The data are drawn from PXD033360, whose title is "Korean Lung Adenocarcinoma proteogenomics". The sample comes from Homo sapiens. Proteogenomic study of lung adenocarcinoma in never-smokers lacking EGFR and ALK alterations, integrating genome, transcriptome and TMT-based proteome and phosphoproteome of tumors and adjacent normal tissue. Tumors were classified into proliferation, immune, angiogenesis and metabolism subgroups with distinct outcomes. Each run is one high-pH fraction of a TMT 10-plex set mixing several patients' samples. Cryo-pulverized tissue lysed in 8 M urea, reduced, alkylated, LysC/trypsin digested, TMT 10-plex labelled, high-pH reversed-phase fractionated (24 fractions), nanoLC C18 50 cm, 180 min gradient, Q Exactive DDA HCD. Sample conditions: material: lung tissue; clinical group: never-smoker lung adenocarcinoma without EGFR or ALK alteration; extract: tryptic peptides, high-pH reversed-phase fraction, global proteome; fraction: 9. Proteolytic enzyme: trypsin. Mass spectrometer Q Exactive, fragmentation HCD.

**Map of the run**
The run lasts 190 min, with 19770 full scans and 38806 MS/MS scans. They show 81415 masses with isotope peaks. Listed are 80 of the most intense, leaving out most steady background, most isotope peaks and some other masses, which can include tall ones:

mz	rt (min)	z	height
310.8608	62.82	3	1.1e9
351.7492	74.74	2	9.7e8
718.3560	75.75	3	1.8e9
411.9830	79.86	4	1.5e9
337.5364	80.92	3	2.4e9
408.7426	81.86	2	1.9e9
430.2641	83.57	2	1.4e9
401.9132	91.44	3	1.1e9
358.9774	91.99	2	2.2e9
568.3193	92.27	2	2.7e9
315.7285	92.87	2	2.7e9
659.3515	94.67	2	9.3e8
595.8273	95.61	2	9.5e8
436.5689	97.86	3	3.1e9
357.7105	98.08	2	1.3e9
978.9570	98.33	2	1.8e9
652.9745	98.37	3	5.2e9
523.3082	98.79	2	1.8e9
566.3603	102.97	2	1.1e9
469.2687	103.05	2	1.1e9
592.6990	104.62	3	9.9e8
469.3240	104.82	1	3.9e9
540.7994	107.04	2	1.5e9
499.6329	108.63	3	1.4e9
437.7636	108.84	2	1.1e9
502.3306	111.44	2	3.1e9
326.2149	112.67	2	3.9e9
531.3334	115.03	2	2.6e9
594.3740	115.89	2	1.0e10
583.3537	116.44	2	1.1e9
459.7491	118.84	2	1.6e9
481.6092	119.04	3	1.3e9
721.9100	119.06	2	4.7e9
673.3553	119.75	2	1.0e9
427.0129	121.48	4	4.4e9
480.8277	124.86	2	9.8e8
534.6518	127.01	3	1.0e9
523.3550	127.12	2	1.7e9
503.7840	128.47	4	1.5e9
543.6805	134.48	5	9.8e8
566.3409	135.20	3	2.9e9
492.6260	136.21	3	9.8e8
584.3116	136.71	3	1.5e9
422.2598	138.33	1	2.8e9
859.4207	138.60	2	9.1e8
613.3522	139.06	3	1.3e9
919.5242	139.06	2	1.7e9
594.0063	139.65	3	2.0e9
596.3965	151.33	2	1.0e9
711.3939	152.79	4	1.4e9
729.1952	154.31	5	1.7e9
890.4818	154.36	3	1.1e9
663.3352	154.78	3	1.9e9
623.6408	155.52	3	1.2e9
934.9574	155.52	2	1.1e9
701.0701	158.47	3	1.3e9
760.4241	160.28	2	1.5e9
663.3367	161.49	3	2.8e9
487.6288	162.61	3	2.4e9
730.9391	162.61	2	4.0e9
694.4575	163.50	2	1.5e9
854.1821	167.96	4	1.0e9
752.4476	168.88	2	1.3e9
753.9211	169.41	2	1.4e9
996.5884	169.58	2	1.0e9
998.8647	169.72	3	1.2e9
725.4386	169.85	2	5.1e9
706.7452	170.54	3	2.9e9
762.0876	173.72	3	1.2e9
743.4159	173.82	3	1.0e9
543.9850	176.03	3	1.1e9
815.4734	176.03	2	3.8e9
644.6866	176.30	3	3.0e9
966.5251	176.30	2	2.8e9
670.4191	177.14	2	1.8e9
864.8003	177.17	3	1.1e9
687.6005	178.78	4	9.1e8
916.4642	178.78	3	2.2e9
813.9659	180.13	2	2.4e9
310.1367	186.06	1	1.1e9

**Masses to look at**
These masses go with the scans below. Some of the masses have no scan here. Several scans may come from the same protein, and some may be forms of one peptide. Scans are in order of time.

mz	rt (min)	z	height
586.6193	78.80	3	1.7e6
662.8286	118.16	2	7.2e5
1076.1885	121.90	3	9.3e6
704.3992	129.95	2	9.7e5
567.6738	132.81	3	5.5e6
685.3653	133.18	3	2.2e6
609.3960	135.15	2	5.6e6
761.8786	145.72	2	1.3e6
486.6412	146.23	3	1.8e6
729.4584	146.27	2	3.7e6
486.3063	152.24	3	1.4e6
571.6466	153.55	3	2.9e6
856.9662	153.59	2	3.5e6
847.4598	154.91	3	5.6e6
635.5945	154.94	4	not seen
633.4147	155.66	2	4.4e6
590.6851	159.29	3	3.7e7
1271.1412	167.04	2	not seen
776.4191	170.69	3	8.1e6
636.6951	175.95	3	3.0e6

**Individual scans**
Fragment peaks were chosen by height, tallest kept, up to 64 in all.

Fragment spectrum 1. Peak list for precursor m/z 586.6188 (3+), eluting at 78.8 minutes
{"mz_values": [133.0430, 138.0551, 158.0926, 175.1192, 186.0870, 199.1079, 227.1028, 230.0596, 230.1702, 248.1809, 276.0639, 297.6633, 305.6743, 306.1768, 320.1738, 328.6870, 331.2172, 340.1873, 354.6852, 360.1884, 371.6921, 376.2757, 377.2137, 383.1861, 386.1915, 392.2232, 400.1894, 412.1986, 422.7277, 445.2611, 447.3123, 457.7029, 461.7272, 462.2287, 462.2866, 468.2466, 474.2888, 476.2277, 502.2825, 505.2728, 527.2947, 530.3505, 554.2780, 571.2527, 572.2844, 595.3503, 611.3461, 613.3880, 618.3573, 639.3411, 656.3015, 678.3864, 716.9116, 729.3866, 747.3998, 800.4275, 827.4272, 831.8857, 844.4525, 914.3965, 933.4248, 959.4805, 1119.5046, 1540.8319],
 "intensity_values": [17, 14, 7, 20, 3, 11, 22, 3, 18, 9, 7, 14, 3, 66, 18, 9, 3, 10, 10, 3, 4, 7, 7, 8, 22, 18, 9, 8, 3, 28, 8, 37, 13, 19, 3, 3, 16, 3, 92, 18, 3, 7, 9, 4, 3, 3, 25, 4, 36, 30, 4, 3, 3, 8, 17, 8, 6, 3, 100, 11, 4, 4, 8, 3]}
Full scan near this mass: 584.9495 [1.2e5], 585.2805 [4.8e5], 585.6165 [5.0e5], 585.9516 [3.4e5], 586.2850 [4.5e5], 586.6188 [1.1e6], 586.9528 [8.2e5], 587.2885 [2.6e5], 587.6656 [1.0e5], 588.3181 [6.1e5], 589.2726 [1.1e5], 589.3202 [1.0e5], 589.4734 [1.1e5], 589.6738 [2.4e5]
Proposed peptide: (+229.16)-TNGHC(+57.02)DPEIQTTR
Match probability: 99%
From: CTTNBP2 N-terminal-like protein (CTTNBP2NL, Q9P2B4)
Peaks accounted for:
- 844.4525: y7
- 502.2825: b3
- 457.7029: b6 2+
- 618.3573: y5
- 639.3411: b4
- 445.2611: b2
- 611.3461: a4
- 227.1028: PE internal
- 175.1192: y1
- 230.1702: cleaved tag
- 505.2728: y4
- 320.1738: b4 2+
- 133.0430: C(cam) immonium
- 747.3998: y6
- 474.2888: a3
- 199.1079: PE-CO internal
- 914.3965: b6
- 340.1873: PEI internal
- 400.1894: b5 2+
- 729.3866: y6-H2O
- 1119.5046: y9
- 276.0639: C(+57.02)D internal
- 158.0926: y1-NH3
- 377.2137: y3
- 827.4272: y7-NH3
- 959.4805: y8
- 331.2172: b1
- 468.2466: PEIQ internal
- 360.1884: y3-NH3
- 422.7277: y7 2+

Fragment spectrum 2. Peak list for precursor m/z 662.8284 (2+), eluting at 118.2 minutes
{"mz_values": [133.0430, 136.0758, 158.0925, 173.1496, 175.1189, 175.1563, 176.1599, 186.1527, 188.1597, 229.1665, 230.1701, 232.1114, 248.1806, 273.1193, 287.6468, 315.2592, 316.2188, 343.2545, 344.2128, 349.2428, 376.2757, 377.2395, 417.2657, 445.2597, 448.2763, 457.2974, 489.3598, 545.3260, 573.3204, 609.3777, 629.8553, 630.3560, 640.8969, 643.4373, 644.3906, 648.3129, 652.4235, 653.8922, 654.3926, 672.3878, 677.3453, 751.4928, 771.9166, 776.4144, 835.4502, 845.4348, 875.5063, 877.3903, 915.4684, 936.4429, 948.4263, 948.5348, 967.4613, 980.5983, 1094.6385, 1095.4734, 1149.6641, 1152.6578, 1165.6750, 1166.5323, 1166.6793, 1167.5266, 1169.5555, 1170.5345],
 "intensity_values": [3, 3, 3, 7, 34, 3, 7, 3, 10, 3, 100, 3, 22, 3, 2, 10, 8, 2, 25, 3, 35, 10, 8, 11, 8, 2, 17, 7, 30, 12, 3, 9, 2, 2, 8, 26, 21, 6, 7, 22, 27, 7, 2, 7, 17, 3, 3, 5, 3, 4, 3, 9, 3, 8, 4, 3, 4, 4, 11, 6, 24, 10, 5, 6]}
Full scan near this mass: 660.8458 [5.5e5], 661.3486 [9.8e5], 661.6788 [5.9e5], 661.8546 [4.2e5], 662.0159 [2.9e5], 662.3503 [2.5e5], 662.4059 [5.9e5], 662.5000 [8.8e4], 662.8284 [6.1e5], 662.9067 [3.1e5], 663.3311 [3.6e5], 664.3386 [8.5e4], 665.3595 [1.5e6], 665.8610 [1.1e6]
Proposed peptide: (+229.16)-FAGGDVC(+57.02)VDR
Match probability: 99%
From: Gamma-tubulin complex component 5 (TUBGCP5, Q96RT8)
Peaks accounted for:
- 230.1701: cleaved tag
- 175.1189: y1
- 677.3453: b5
- 648.3129: y5
- 377.2395: b1
- 448.2763: b2
- 776.4144: b6
- 877.3903: y8
- 936.4429: b7
- 948.4263: y9
- 349.2428: a1
- 133.0430: C(cam) immonium
- 273.1193: y2-NH3
- 158.0925: y1-NH3
Further peaks fit a co-eluting peptide: (+229.16)-NTQVYLK(+229.16)/2 at m/z 662.41, with y1 376.2757, b2 445.2597, y2 489.3598, b3 573.3204, y3 652.4235, b4 672.3878, y4 751.4928, b5 835.4502, b6 948.5348, y6 980.5983

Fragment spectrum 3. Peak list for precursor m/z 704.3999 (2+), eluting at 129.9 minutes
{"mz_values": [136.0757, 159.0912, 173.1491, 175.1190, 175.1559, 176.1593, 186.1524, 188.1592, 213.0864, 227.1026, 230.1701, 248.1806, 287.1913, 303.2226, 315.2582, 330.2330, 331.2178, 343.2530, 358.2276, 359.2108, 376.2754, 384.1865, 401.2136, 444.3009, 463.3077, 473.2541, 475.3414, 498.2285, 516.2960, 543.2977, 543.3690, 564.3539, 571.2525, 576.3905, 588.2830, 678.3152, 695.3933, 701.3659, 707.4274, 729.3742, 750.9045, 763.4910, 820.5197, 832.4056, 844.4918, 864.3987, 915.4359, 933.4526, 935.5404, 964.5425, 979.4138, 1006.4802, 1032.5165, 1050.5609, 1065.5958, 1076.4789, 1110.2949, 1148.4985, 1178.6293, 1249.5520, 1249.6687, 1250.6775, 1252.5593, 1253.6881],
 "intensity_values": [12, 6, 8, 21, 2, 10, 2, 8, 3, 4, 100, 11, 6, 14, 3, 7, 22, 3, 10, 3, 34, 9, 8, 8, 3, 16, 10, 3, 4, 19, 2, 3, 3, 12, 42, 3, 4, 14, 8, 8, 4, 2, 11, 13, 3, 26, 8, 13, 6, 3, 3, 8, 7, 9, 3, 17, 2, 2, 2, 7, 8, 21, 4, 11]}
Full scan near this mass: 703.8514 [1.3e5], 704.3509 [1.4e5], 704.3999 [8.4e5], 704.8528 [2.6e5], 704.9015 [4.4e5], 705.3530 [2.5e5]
Proposed peptide: (+229.16)-QDDLMTVK(+229.16)
Match probability: 99%
From: Calcium uptake protein 2, mitochondrial (MICU2, Q8IYU8)
Peaks accounted for:
- 230.1701: cleaved tag
- 588.2830: b3
- 376.2754: y1
- 473.2541: b2
- 701.3659: b4
- 832.4056: b5
- 933.4526: b6
- 576.3905: y3
- 820.5197: y5
- 358.2276: b1
- 475.3414: y2
- 1050.5609: y7
- 915.4359: b6-H2O
- 707.4274: y4
- 1032.5165: b7
- 330.2330: a1
- 935.5404: y6
- 695.3933: p-H2O 2+
- 571.2525: b3-NH3

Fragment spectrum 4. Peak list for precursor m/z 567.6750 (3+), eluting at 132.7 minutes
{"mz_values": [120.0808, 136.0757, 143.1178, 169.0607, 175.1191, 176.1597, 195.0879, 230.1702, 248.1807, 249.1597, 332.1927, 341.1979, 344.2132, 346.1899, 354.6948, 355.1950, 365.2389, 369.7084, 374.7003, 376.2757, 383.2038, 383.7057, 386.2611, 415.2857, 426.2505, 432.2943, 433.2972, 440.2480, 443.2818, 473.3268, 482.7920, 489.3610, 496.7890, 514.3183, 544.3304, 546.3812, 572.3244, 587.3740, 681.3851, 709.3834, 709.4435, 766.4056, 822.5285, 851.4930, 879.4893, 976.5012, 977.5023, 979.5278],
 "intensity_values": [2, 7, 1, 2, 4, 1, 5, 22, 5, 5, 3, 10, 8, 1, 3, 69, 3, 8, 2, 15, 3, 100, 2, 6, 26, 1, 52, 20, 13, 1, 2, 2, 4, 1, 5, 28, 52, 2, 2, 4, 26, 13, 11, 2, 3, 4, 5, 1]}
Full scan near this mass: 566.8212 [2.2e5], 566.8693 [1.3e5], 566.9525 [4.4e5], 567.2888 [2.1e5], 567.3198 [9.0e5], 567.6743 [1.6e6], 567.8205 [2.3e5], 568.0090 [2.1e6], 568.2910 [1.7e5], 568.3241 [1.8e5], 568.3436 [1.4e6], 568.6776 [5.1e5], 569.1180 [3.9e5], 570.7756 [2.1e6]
Proposed peptide: (+229.16)-NVEHGIIYIGK(+229.16)
Match probability: 99%
From: Calcium uptake protein 2, mitochondrial (MICU2, Q8IYU8)
Peaks accounted for:
- 383.7057: b5 2+
- 355.1950: b4 2+
- 572.3244: b3
- 433.2972: y2
- 546.3812: y3
- 426.2505: b2-NH3
- 709.4435: y4
- 230.1702: cleaved tag
- 440.2480: b6 2+
- 376.2757: y1
- 766.4056: b5
- 443.2818: b2
- 822.5285: y5
- 344.2132: b1
- 136.0757: Y immonium
- 415.2857: a2
- 544.3304: a3
- 195.0879: HG internal
- 496.7890: b7 2+
- 709.3834: b4
- 879.4893: b6
- 374.7003: b5-H2O 2+
- 681.3851: a4
- 851.4930: a6
- 346.1899: b4-H2O 2+

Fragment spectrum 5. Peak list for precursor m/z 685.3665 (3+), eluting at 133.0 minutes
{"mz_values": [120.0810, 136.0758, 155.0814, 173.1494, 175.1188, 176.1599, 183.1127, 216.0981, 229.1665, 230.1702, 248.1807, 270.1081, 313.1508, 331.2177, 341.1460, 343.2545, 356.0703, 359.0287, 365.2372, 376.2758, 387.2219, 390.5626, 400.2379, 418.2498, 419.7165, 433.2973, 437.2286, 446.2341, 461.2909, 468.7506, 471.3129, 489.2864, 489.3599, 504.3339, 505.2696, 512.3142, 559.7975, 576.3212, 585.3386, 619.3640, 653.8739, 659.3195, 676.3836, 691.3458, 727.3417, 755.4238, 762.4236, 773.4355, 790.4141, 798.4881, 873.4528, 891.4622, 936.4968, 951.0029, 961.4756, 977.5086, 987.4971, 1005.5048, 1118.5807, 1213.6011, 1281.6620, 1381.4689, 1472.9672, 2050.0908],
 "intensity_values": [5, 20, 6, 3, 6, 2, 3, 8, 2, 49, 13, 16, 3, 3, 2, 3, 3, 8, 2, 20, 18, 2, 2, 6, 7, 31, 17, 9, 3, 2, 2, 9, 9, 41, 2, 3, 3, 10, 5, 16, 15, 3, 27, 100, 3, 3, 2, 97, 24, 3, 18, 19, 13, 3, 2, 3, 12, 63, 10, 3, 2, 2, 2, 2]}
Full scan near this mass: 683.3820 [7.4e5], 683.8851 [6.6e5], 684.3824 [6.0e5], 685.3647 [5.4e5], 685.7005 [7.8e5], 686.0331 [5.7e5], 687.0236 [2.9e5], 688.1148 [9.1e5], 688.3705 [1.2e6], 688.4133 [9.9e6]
Proposed peptide: (+229.16)-TSASDVTNIYPGDAGK(+229.16)
Match probability: 99%
From: Rab3 GTPase-activating protein catalytic subunit (RAB3GAP1, Q15042)
Peaks accounted for:
- 691.3458: b5
- 773.4355: y6
- 1005.5048: b8
- 230.1702: cleaved tag
- 504.3339: y3
- 433.2973: y2
- 676.3836: y5
- 790.4141: b6
- 376.2758: y1
- 136.0758: Y immonium
- 891.4622: b7
- 873.4528: b7-H2O
- 387.2219: y6 2+
- 270.1081: PGD internal
- 619.3640: y4
- 936.4968: y7
- 987.4971: b8-H2O
- 1118.5807: b9
- 576.3212: b4
- 489.2864: b3
- 216.0981: TN internal
- 418.2498: b2
- 155.0814: PG internal
- 331.2177: b1
- 977.5086: a8
- 755.4238: y6-H2O
- 461.2909: a3
- 1281.6620: b10
- 762.4236: a6
- 400.2379: b2-H2O
- 341.1460: PGDA internal
- 468.7506: y7 2+

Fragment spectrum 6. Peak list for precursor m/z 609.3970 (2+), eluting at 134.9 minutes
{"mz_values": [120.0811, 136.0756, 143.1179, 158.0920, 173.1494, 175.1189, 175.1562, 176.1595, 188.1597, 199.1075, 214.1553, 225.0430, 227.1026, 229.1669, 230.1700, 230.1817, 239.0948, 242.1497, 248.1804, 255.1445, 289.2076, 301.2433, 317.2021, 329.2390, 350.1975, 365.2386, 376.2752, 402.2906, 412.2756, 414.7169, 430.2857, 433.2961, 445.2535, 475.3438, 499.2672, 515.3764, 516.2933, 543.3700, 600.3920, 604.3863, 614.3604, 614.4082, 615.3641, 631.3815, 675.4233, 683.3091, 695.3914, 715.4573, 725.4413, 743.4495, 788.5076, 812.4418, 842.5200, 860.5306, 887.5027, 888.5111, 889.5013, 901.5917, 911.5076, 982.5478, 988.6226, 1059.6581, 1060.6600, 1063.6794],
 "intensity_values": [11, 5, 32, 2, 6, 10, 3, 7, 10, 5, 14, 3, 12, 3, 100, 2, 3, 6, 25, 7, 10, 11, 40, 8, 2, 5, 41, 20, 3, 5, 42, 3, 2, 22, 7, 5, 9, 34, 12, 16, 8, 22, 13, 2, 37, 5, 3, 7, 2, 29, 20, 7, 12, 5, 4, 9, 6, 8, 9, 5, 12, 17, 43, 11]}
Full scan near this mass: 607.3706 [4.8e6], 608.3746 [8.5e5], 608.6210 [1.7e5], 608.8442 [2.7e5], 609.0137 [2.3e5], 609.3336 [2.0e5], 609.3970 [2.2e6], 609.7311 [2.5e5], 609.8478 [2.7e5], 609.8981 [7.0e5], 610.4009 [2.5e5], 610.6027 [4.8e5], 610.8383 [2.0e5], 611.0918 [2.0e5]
Proposed peptide: (+229.16)-VTIAEVK(+229.16)
Match probability: 99%
From: Transcription factor AP-2-delta (TFAP2D, Q7Z6R9)
Peaks accounted for:
- 230.1700: cleaved tag
- 430.2857: b2
- 376.2752: y1
- 675.4233: y4
- 543.3700: b3
- 743.4495: b5
- 475.3438: y2
- 614.4082: b4
- 402.2906: a2
- 788.5076: y5
- 604.3863: y3
- 842.5200: b6
- 600.3920: p-H2O 2+
- 301.2433: a1
- 329.2390: b1
- 715.4573: a5
- 515.3764: a3
- 412.2756: b2-H2O
- 725.4413: b5-H2O

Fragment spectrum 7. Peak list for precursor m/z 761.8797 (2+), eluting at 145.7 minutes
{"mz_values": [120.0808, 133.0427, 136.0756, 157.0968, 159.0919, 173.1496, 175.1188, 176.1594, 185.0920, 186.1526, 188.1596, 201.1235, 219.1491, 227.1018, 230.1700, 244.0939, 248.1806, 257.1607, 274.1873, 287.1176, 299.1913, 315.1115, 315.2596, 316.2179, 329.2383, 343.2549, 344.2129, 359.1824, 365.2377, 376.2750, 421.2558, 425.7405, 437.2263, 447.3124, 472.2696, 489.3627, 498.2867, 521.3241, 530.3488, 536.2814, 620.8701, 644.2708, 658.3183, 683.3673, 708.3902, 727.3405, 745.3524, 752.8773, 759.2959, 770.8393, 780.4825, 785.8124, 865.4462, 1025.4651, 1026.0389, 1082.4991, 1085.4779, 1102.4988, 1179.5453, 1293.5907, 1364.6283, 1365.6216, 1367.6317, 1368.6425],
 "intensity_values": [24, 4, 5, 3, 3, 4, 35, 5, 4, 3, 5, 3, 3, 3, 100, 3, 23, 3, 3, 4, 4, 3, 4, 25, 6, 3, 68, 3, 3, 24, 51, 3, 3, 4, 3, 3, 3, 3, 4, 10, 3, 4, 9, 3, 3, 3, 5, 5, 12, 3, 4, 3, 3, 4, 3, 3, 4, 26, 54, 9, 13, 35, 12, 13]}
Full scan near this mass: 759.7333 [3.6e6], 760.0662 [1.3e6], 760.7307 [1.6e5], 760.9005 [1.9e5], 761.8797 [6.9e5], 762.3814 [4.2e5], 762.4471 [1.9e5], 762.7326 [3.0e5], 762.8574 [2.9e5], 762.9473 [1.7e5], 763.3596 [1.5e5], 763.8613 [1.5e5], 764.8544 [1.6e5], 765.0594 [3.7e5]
Proposed peptide: (+229.16)-NPGC(+57.02)SLEDFVR
Match probability: 99%
From: Rab3 GTPase-activating protein catalytic subunit (RAB3GAP1, Q15042)
Peaks accounted for:
- 230.1700: cleaved tag
- 344.2129: b1
- 1179.5453: y10
- 421.2558: y3
- 175.1188: y1
- 1102.4988: b8
- 316.2179: a1
- 120.0808: F immonium
- 536.2814: y4
- 658.3183: b4
- 745.3524: b5
- 752.8773: p-H2O 2+
- 1025.4651: y8
- 133.0427: C(cam) immonium
- 644.2708: PGC(+57.02)SLE internal
- 1085.4779: b8-NH3
- 498.2867: b3
- 1082.4991: y9
- 257.1607: y2-NH3
- 865.4462: y7
- 315.1115: PGC(+57.02) internal
- 727.3405: b5-H2O
- 201.1235: SL internal
- 274.1873: y2

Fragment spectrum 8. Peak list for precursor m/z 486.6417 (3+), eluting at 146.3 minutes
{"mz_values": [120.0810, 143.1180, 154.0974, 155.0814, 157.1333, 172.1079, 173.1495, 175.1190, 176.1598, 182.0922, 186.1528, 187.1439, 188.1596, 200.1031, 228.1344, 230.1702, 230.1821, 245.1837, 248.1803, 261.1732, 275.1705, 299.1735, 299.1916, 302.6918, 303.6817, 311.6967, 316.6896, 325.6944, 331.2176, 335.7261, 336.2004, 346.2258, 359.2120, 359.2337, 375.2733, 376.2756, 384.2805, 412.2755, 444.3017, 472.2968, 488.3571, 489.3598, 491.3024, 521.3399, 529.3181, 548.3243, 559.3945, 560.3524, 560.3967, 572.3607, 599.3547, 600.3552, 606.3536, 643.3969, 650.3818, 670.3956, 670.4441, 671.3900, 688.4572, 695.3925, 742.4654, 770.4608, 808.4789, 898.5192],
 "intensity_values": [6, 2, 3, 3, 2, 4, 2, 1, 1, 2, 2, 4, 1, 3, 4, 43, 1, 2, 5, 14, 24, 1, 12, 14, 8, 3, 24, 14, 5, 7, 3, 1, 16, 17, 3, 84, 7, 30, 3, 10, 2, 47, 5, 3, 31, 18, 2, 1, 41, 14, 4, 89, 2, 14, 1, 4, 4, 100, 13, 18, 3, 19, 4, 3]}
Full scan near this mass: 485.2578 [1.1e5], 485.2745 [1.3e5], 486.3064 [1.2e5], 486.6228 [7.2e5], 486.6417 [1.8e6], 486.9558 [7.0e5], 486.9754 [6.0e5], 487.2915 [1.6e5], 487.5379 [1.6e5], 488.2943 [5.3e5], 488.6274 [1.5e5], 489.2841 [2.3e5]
Proposed peptide: (+229.16)-EIGAAVQALK(+229.16)
Match probability: 99%
From: Pleckstrin homology domain-containing family A member 2 (PLEKHA2, Q9HB19)
Peaks accounted for:
- 671.3900: b5
- 600.3552: b4
- 376.2756: y1
- 489.3598: y2
- 230.1702: cleaved tag
- 560.3967: y3
- 529.3181: b3
- 770.4608: b6
- 359.2120: b1
- 643.3969: a5
- 572.3607: a4
- 688.4572: y4
- 472.2968: b2
- 331.2176: a1
- 228.1344: VQ internal
- 172.1079: QA-CO internal
- 670.4441: y4-H2O
- 444.3017: a2
- 742.4654: a6
- 898.5192: b7
- 200.1031: QA internal
- 245.1837: y2 2+
- 299.1735: AVQ internal

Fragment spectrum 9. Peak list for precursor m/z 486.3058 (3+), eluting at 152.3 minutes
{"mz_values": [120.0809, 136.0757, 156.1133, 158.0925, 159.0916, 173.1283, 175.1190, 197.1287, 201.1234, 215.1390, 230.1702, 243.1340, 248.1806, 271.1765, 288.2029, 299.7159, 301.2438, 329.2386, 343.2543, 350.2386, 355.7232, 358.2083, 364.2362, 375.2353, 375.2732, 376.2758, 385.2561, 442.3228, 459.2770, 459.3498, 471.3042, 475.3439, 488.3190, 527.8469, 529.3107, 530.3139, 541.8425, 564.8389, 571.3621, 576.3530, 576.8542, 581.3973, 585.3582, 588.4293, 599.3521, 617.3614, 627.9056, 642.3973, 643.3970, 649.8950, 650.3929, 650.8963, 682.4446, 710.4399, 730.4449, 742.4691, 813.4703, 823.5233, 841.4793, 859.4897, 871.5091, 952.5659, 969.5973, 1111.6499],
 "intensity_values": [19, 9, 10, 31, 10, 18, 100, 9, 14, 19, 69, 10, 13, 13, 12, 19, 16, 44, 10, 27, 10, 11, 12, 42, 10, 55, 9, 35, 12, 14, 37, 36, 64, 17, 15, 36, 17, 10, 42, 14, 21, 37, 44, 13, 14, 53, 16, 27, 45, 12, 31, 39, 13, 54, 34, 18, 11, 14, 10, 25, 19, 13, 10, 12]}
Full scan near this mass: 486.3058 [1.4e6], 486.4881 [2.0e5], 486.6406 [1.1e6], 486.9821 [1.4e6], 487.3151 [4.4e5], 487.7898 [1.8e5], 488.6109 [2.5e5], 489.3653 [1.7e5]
Proposed peptide: (+229.16)-VLRELEISLR
Match probability: 99%
From: Formin-like protein 3 (FMNL3, Q8IVF7) (or a close relative)
Peaks accounted for:
- 175.1190: y1
- 230.1702: cleaved tag
- 488.3190: y4
- 710.4399: b4-NH3
- 617.3614: y5
- 329.2386: b1
- 585.3582: b8 2+
- 375.2353: y3
- 581.3973: b3-NH3
- 442.3228: b2
- 730.4449: y6
- 158.0925: y1-NH3
- 859.4897: y7
- 215.1390: EL-CO internal
- 299.7159: b3 2+
- 173.1283: IS-CO internal
- 541.8425: b7 2+
- 301.2438: a1
- 599.3521: y5-H2O
- 201.1234: IS internal
- 576.3530: b8-H2O 2+
- 823.5233: b5-NH3
- 271.1765: y2-NH3
- 952.5659: b6-NH3
- 364.2362: b4 2+
- 1111.6499: y9-NH3
- 288.2029: y2
- 358.2083: y3-NH3
- 969.5973: b6
- 564.8389: y9 2+
- 243.1340: EL internal
- 841.4793: y7-H2O
- 355.7232: b4-NH3 2+

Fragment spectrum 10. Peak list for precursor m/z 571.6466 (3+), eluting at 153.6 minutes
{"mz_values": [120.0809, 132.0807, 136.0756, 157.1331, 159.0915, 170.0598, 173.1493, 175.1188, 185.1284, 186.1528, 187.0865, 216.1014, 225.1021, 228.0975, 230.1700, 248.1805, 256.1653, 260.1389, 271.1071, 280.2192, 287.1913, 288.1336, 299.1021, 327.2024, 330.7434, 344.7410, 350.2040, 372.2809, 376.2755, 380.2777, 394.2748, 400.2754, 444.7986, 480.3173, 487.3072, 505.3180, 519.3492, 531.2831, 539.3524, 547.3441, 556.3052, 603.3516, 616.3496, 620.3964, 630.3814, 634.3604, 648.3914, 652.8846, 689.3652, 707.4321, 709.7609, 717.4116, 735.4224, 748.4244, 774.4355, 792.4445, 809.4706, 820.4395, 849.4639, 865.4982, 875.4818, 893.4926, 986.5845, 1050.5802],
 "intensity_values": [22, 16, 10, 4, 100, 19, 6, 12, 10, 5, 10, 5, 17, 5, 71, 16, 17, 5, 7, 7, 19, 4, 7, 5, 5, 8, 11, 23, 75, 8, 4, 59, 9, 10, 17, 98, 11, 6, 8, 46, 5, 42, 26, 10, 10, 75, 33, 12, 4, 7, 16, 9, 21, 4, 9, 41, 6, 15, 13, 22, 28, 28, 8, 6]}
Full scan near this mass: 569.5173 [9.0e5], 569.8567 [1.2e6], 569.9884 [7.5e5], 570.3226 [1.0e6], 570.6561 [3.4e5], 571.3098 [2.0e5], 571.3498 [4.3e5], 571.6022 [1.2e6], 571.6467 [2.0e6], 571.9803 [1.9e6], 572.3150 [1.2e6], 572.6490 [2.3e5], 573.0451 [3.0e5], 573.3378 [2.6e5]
Proposed peptide: (+229.16)-GIFTSGTWEEK(+229.16)
Match probability: 99%
From: Rab3 GTPase-activating protein catalytic subunit (RAB3GAP1, Q15042)
Peaks accounted for:
- 159.0915: W immonium
- 505.3180: y2
- 634.3604: y3
- 376.2755: y1
- 230.1700: cleaved tag
- 400.2754: b2
- 547.3441: b3
- 792.4445: b6
- 648.3914: b4
- 875.4818: b7-H2O
- 893.4926: b7
- 616.3496: y3-H2O
- 372.2809: a2
- 120.0809: F immonium
- 865.4982: a7
- 735.4224: b5
- 287.1913: b1
- 487.3072: y2-H2O
- 820.4395: y4
- 519.3492: a3
- 630.3814: b4-H2O
- 620.3964: a4
- 717.4116: b5-H2O
- 774.4355: b6-H2O
- 707.4321: a5
- 260.1389: TW-CO internal
- 288.1336: TW internal

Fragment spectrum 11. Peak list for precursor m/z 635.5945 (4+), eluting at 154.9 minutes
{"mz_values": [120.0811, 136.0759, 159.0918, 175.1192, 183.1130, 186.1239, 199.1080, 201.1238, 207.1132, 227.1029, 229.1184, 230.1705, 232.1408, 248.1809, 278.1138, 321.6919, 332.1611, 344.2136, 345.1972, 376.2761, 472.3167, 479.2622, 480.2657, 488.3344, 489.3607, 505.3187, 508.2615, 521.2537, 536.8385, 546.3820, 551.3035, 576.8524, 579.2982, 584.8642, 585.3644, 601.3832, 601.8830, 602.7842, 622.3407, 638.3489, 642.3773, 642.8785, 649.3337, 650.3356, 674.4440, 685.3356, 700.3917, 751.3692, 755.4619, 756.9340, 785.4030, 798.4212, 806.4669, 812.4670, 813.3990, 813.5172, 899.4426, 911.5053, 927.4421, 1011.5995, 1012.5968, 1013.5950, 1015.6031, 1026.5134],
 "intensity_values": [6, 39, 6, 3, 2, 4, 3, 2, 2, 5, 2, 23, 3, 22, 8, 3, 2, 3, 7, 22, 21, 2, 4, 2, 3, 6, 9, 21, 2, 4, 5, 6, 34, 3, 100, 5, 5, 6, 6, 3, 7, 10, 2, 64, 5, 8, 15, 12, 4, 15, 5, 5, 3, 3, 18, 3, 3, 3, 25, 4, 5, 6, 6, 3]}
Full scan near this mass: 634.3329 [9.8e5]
Proposed peptide: (+229.16)-DYAAYNVLDDPELRQGIK(+229.16) picked at isotope +1
Match probability: 99%
From: Glutaredoxin-related protein 5, mitochondrial (GLRX5, Q86SX6)
Peaks accounted for:
- 585.3644: y8 2+
- 650.3356: b4
- 136.0759: Y immonium
- 579.2982: b3
- 927.4421: b6
- 230.1705: cleaved tag
- 376.2761: y1
- 472.3167: y6 2+
- 813.3990: b5
- 756.9340: y11 2+
- 700.3917: y10 2+
- 642.8785: y9 2+
- 508.2615: b2
- 278.1138: YN internal
- 345.1972: b1
- 576.8524: y8-NH3 2+
- 622.3407: a4
- 785.4030: a5
- 551.3035: a3
- 227.1029: PE internal
- 674.4440: y4
- 546.3820: y3
- 480.2657: a2
- 806.4669: y12 2+
- 489.3607: y2
- 899.4426: a6
- 1026.5134: b7
- 199.1080: PE-CO internal
- 813.5172: y5-NH3
- 201.1238: LD-CO internal
- 536.8385: y7 2+
- 229.1184: LD internal

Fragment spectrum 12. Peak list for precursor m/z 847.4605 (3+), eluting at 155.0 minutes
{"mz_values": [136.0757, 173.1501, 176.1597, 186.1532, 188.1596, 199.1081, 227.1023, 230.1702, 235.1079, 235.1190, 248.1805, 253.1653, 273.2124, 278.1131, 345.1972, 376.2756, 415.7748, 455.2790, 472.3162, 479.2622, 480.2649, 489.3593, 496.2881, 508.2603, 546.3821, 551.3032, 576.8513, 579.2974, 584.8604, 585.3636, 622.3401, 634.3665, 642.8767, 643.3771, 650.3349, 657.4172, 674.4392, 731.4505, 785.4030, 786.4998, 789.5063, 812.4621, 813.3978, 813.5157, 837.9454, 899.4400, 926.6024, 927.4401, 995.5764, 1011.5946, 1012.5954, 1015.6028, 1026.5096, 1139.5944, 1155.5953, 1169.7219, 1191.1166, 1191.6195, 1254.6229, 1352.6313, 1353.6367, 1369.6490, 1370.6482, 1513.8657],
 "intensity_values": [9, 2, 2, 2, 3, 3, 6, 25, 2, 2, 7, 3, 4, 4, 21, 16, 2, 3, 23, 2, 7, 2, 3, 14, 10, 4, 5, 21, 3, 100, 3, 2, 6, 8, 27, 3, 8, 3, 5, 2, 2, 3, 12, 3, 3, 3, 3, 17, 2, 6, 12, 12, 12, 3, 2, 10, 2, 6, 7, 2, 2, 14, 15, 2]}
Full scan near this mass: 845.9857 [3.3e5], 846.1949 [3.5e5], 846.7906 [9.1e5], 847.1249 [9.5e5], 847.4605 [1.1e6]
Proposed peptide: (+229.16)-DYAAYNVLDDPELRQGIK(+229.16) picked at isotope +2
Match probability: 99%
From: Glutaredoxin-related protein 5, mitochondrial (GLRX5, Q86SX6)
Peaks accounted for:
- 585.3636: y8 2+
- 650.3349: b4
- 230.1702: cleaved tag
- 472.3162: y6 2+
- 345.1972: b1
- 579.2974: b3
- 927.4401: b6
- 376.2756: y1
- 1370.6482: b10 M+1
- 508.2603: b2
- 1369.6490: b10
- 1026.5096: b7
- 813.3978: b5
- 546.3821: y3
- 1169.7219: y8
- 136.0757: Y immonium
- 674.4392: y4
- 643.3771: y9 2+ M+1
- 480.2649: a2
- 1254.6229: b9
- 642.8767: y9 2+
- 227.1023: PE internal
- 576.8513: y8-NH3 2+
- 785.4030: a5
- 278.1131: YN internal
- 551.3032: a3
- 1139.5944: b8
- 813.5157: y5-NH3
- 899.4400: a6
- 926.6024: y6-NH3
- 657.4172: y4-NH3
- 496.2881: PELR internal
- 622.3401: a4
- 199.1081: PE-CO internal
- 235.1079: YA internal
- 634.3665: y9-NH3 2+
- 1353.6367: b10-NH3 M+1
- 415.7748: y5 2+
- 489.3593: y2
- 1352.6313: b10-NH3

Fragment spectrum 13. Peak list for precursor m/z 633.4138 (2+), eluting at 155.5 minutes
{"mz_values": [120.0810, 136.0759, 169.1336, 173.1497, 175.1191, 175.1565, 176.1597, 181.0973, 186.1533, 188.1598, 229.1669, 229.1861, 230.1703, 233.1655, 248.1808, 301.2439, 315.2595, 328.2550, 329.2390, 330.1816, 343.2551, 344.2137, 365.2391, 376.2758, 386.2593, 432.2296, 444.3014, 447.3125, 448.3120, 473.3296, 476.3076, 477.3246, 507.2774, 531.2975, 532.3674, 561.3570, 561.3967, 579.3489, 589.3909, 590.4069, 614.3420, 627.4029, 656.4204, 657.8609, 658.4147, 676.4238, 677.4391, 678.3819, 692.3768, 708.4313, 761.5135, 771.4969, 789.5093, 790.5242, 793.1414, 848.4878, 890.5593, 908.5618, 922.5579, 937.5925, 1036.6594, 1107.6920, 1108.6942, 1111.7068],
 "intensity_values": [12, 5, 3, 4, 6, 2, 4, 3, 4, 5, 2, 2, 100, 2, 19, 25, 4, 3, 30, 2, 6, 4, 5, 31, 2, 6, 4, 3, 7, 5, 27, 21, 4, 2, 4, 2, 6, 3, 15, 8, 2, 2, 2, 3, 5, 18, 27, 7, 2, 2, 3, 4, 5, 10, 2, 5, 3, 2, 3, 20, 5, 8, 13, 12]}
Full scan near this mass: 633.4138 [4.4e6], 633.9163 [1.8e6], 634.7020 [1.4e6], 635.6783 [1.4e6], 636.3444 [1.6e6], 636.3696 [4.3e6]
Proposed peptide: (+229.16)-VFISITK(+229.16)
Match probability: 99%
From: Ceramide synthase 5 (CERS5, Q8N5B7)
Peaks accounted for:
- 230.1703: cleaved tag
- 376.2758: y1
- 329.2390: b1
- 476.3076: b2
- 677.4391: y4
- 301.2439: a1
- 477.3246: y2
- 937.5925: y6
- 676.4238: b4
- 589.3909: b3
- 120.0810: F immonium
- 790.5242: y5
- 590.4069: y3
- 448.3120: a2
- 561.3967: a3
- 658.4147: b4-H2O
- 789.5093: b5
- 771.4969: b5-H2O
- 890.5593: b6
- 761.5135: a5

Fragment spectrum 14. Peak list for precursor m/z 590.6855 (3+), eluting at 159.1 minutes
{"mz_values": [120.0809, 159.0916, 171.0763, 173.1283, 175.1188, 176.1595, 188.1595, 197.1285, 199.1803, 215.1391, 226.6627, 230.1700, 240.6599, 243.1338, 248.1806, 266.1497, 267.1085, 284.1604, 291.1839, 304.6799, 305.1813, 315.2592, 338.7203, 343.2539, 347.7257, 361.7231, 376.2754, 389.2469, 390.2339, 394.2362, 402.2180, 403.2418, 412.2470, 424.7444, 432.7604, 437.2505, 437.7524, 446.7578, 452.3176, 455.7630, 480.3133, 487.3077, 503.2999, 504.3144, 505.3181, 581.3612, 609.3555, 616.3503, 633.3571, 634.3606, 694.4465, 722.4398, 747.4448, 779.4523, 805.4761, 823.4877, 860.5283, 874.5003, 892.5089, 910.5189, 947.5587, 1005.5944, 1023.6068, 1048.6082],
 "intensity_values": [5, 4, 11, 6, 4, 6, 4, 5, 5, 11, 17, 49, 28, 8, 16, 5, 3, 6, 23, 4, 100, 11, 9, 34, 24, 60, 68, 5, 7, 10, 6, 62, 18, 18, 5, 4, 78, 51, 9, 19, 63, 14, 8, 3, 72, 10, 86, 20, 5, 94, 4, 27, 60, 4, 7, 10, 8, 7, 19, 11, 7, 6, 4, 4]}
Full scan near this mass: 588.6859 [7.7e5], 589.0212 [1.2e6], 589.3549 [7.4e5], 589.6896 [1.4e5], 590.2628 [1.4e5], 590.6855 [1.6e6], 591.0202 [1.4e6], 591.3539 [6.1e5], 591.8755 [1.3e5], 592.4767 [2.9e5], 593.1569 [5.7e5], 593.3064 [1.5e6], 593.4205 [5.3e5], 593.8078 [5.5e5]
Proposed peptide: (+229.16)-LHELTSLLEEK(+229.16)
Match probability: 99%
From: Protein POF1B (POF1B, Q8WVV4)
Peaks accounted for:
- 305.1813: b3 2+
- 634.3606: y3
- 609.3555: b3
- 505.3181: y2
- 376.2754: y1
- 480.3133: b2
- 403.2418: b5-H2O 2+
- 361.7231: b4 2+
- 747.4448: y4
- 446.7578: b6-H2O 2+
- 230.1700: cleaved tag
- 343.2539: b1
- 240.6599: b2 2+
- 722.4398: b4
- 616.3503: y3-H2O
- 455.7630: b6 2+
- 892.5089: b6-H2O
- 412.2470: b5 2+
- 487.3077: y2-H2O
- 910.5189: b6
- 215.1391: LT internal
- 315.2592: a1
- 823.4877: b5
- 452.3176: a2
- 860.5283: y5
- 503.2999: b7-H2O 2+
- 243.1338: EL internal
- 947.5587: y6
- 805.4761: b5-H2O
- 1005.5944: b7-H2O
- 197.1285: LT-H2O internal
- 1023.6068: b7
- 694.4465: a4
- 1048.6082: y7
- 267.1085: HE internal

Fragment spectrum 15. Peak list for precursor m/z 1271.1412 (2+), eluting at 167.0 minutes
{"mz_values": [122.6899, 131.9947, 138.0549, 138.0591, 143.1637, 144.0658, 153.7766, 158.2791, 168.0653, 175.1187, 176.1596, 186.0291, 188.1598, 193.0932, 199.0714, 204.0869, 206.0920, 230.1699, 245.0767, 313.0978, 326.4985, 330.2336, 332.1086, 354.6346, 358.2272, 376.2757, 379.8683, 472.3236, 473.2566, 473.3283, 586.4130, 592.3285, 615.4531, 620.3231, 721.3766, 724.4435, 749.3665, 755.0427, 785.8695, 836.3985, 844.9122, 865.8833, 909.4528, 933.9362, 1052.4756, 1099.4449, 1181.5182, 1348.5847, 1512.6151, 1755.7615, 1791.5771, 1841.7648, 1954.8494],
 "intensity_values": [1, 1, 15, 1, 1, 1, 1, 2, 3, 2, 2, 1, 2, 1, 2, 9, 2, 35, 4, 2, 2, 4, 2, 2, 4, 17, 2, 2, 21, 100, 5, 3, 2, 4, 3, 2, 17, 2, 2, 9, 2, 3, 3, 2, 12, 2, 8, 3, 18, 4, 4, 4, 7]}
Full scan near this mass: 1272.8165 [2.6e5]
Proposed peptide: (+229.16)-QDFESTDESEDIESLIPK(+229.16) picked at isotope +1
Match probability: 99%
From: Protein POF1B (POF1B, Q8WVV4)
Peaks accounted for:
- 473.3283: y2
- 230.1699: cleaved tag
- 473.2566: b2
- 1512.6151: b11
- 749.3665: b4
- 376.2757: y1
- 1052.4756: b7
- 836.3985: b5
- 1181.5182: b8
- 1954.8494: b15
- 586.4130: y3
- 358.2272: b1
- 1841.7648: b14
- 620.3231: b3
- 330.2336: a1
- 245.0767: DE internal
- 721.3766: a4
- 592.3285: a3
- 332.1086: DES internal

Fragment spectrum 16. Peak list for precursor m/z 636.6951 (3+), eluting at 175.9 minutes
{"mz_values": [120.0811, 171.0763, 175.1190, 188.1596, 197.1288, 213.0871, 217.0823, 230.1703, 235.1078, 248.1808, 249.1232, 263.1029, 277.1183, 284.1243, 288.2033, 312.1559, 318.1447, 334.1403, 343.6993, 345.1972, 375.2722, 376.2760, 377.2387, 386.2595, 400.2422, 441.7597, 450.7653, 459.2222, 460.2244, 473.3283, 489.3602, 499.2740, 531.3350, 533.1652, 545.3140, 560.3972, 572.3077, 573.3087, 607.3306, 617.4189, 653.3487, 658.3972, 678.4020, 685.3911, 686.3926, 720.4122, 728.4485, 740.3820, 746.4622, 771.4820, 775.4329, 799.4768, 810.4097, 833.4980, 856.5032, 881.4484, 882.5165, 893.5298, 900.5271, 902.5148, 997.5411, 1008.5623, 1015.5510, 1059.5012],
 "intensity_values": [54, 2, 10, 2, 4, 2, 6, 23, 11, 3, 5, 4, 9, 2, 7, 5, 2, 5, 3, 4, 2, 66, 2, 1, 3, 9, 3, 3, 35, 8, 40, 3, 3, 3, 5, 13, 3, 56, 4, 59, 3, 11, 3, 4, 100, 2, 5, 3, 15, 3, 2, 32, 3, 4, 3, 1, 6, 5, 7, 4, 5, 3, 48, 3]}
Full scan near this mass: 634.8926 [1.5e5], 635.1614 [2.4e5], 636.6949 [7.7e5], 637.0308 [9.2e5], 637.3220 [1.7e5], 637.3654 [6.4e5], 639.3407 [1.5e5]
Proposed peptide: (+229.16)-DDLLLTDFEGALK(+229.16)
Match probability: 99%
From: Rab GTPase-activating protein 1 (RABGAP1, Q9Y3P9)
Peaks accounted for:
- 686.3926: b4
- 376.2760: y1
- 617.4189: y4
- 573.3087: b3
- 120.0811: F immonium
- 1015.5510: b7
- 489.3602: y2
- 460.2244: b2
- 799.4768: b5
- 230.1703: cleaved tag
- 746.4622: y5
- 560.3972: y3
- 658.3972: a4
- 235.1078: DF-CO internal
- 277.1183: FE internal
- 900.5271: b6
- 217.0823: TD internal
- 882.5165: b6-H2O
- 545.3140: a3
- 334.1403: FEG internal
- 728.4485: y5-H2O
- 893.5298: y6
- 997.5411: b7-H2O
- 249.1232: FE-CO internal
- 263.1029: DF internal
- 345.1972: b1
- 771.4820: a5
- 1008.5623: y7

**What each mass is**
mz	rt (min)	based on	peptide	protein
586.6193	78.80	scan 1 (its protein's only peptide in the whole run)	(+229.16)-TNGHC(+57.02)DPEIQTTR	CTTNBP2NL (rests on one peptide)
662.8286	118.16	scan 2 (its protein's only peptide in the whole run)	(+229.16)-FAGGDVC(+57.02)VDR	TUBGCP5 (rests on one peptide)
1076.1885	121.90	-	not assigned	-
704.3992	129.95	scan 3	(+229.16)-QDDLMTVK(+229.16)	MICU2
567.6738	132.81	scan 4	(+229.16)-NVEHGIIYIGK(+229.16)	MICU2
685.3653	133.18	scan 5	(+229.16)-TSASDVTNIYPGDAGK(+229.16)	RAB3GAP1
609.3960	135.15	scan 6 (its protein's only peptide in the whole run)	(+229.16)-VTIAEVK(+229.16)	TFAP2D (rests on one peptide)
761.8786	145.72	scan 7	(+229.16)-NPGC(+57.02)SLEDFVR	RAB3GAP1
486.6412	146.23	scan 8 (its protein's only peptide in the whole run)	(+229.16)-EIGAAVQALK(+229.16)	PLEKHA2 (rests on one peptide)
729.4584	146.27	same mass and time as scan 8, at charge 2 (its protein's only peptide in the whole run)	(+229.16)-EIGAAVQALK(+229.16)	PLEKHA2 (rests on one peptide)
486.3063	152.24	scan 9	(+229.16)-VLRELEISLR	FMNL3 (or a close relative)
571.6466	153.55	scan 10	(+229.16)-GIFTSGTWEEK(+229.16)	RAB3GAP1
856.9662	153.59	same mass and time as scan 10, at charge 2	(+229.16)-GIFTSGTWEEK(+229.16)	RAB3GAP1
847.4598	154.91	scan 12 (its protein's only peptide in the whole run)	(+229.16)-DYAAYNVLDDPELRQGIK(+229.16) picked at isotope +2	GLRX5 (rests on one peptide)
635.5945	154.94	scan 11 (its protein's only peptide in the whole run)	(+229.16)-DYAAYNVLDDPELRQGIK(+229.16) picked at isotope +1	GLRX5 (rests on one peptide)
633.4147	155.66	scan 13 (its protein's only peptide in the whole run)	(+229.16)-VFISITK(+229.16)	CERS5 (rests on one peptide)
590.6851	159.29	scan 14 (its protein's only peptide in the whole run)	(+229.16)-LHELTSLLEEK(+229.16)	POF1B (rests on one peptide)
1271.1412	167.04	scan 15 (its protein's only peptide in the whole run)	(+229.16)-QDFESTDESEDIESLIPK(+229.16) picked at isotope +1	POF1B (rests on one peptide)
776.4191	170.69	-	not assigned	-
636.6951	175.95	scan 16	(+229.16)-DDLLLTDFEGALK(+229.16)	RABGAP1

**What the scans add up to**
- Scans 3 and 4: 2 peptides of Calcium uptake protein 2, mitochondrial (MICU2, Q8IYU8). These scans cover residues 72-82 and 207-214 of its 434 residues.
- Scans 5, 7 and 10: 3 peptides of Rab3 GTPase-activating protein catalytic subunit (RAB3GAP1, Q15042). These scans cover residues 51-61, 536-551 and 690-700 of its 981 residues.
- Scans 14 and 15: 2 peptides of Protein POF1B (POF1B, Q8WVV4). These scans cover residues 287-304 and 503-513 of its 589 residues.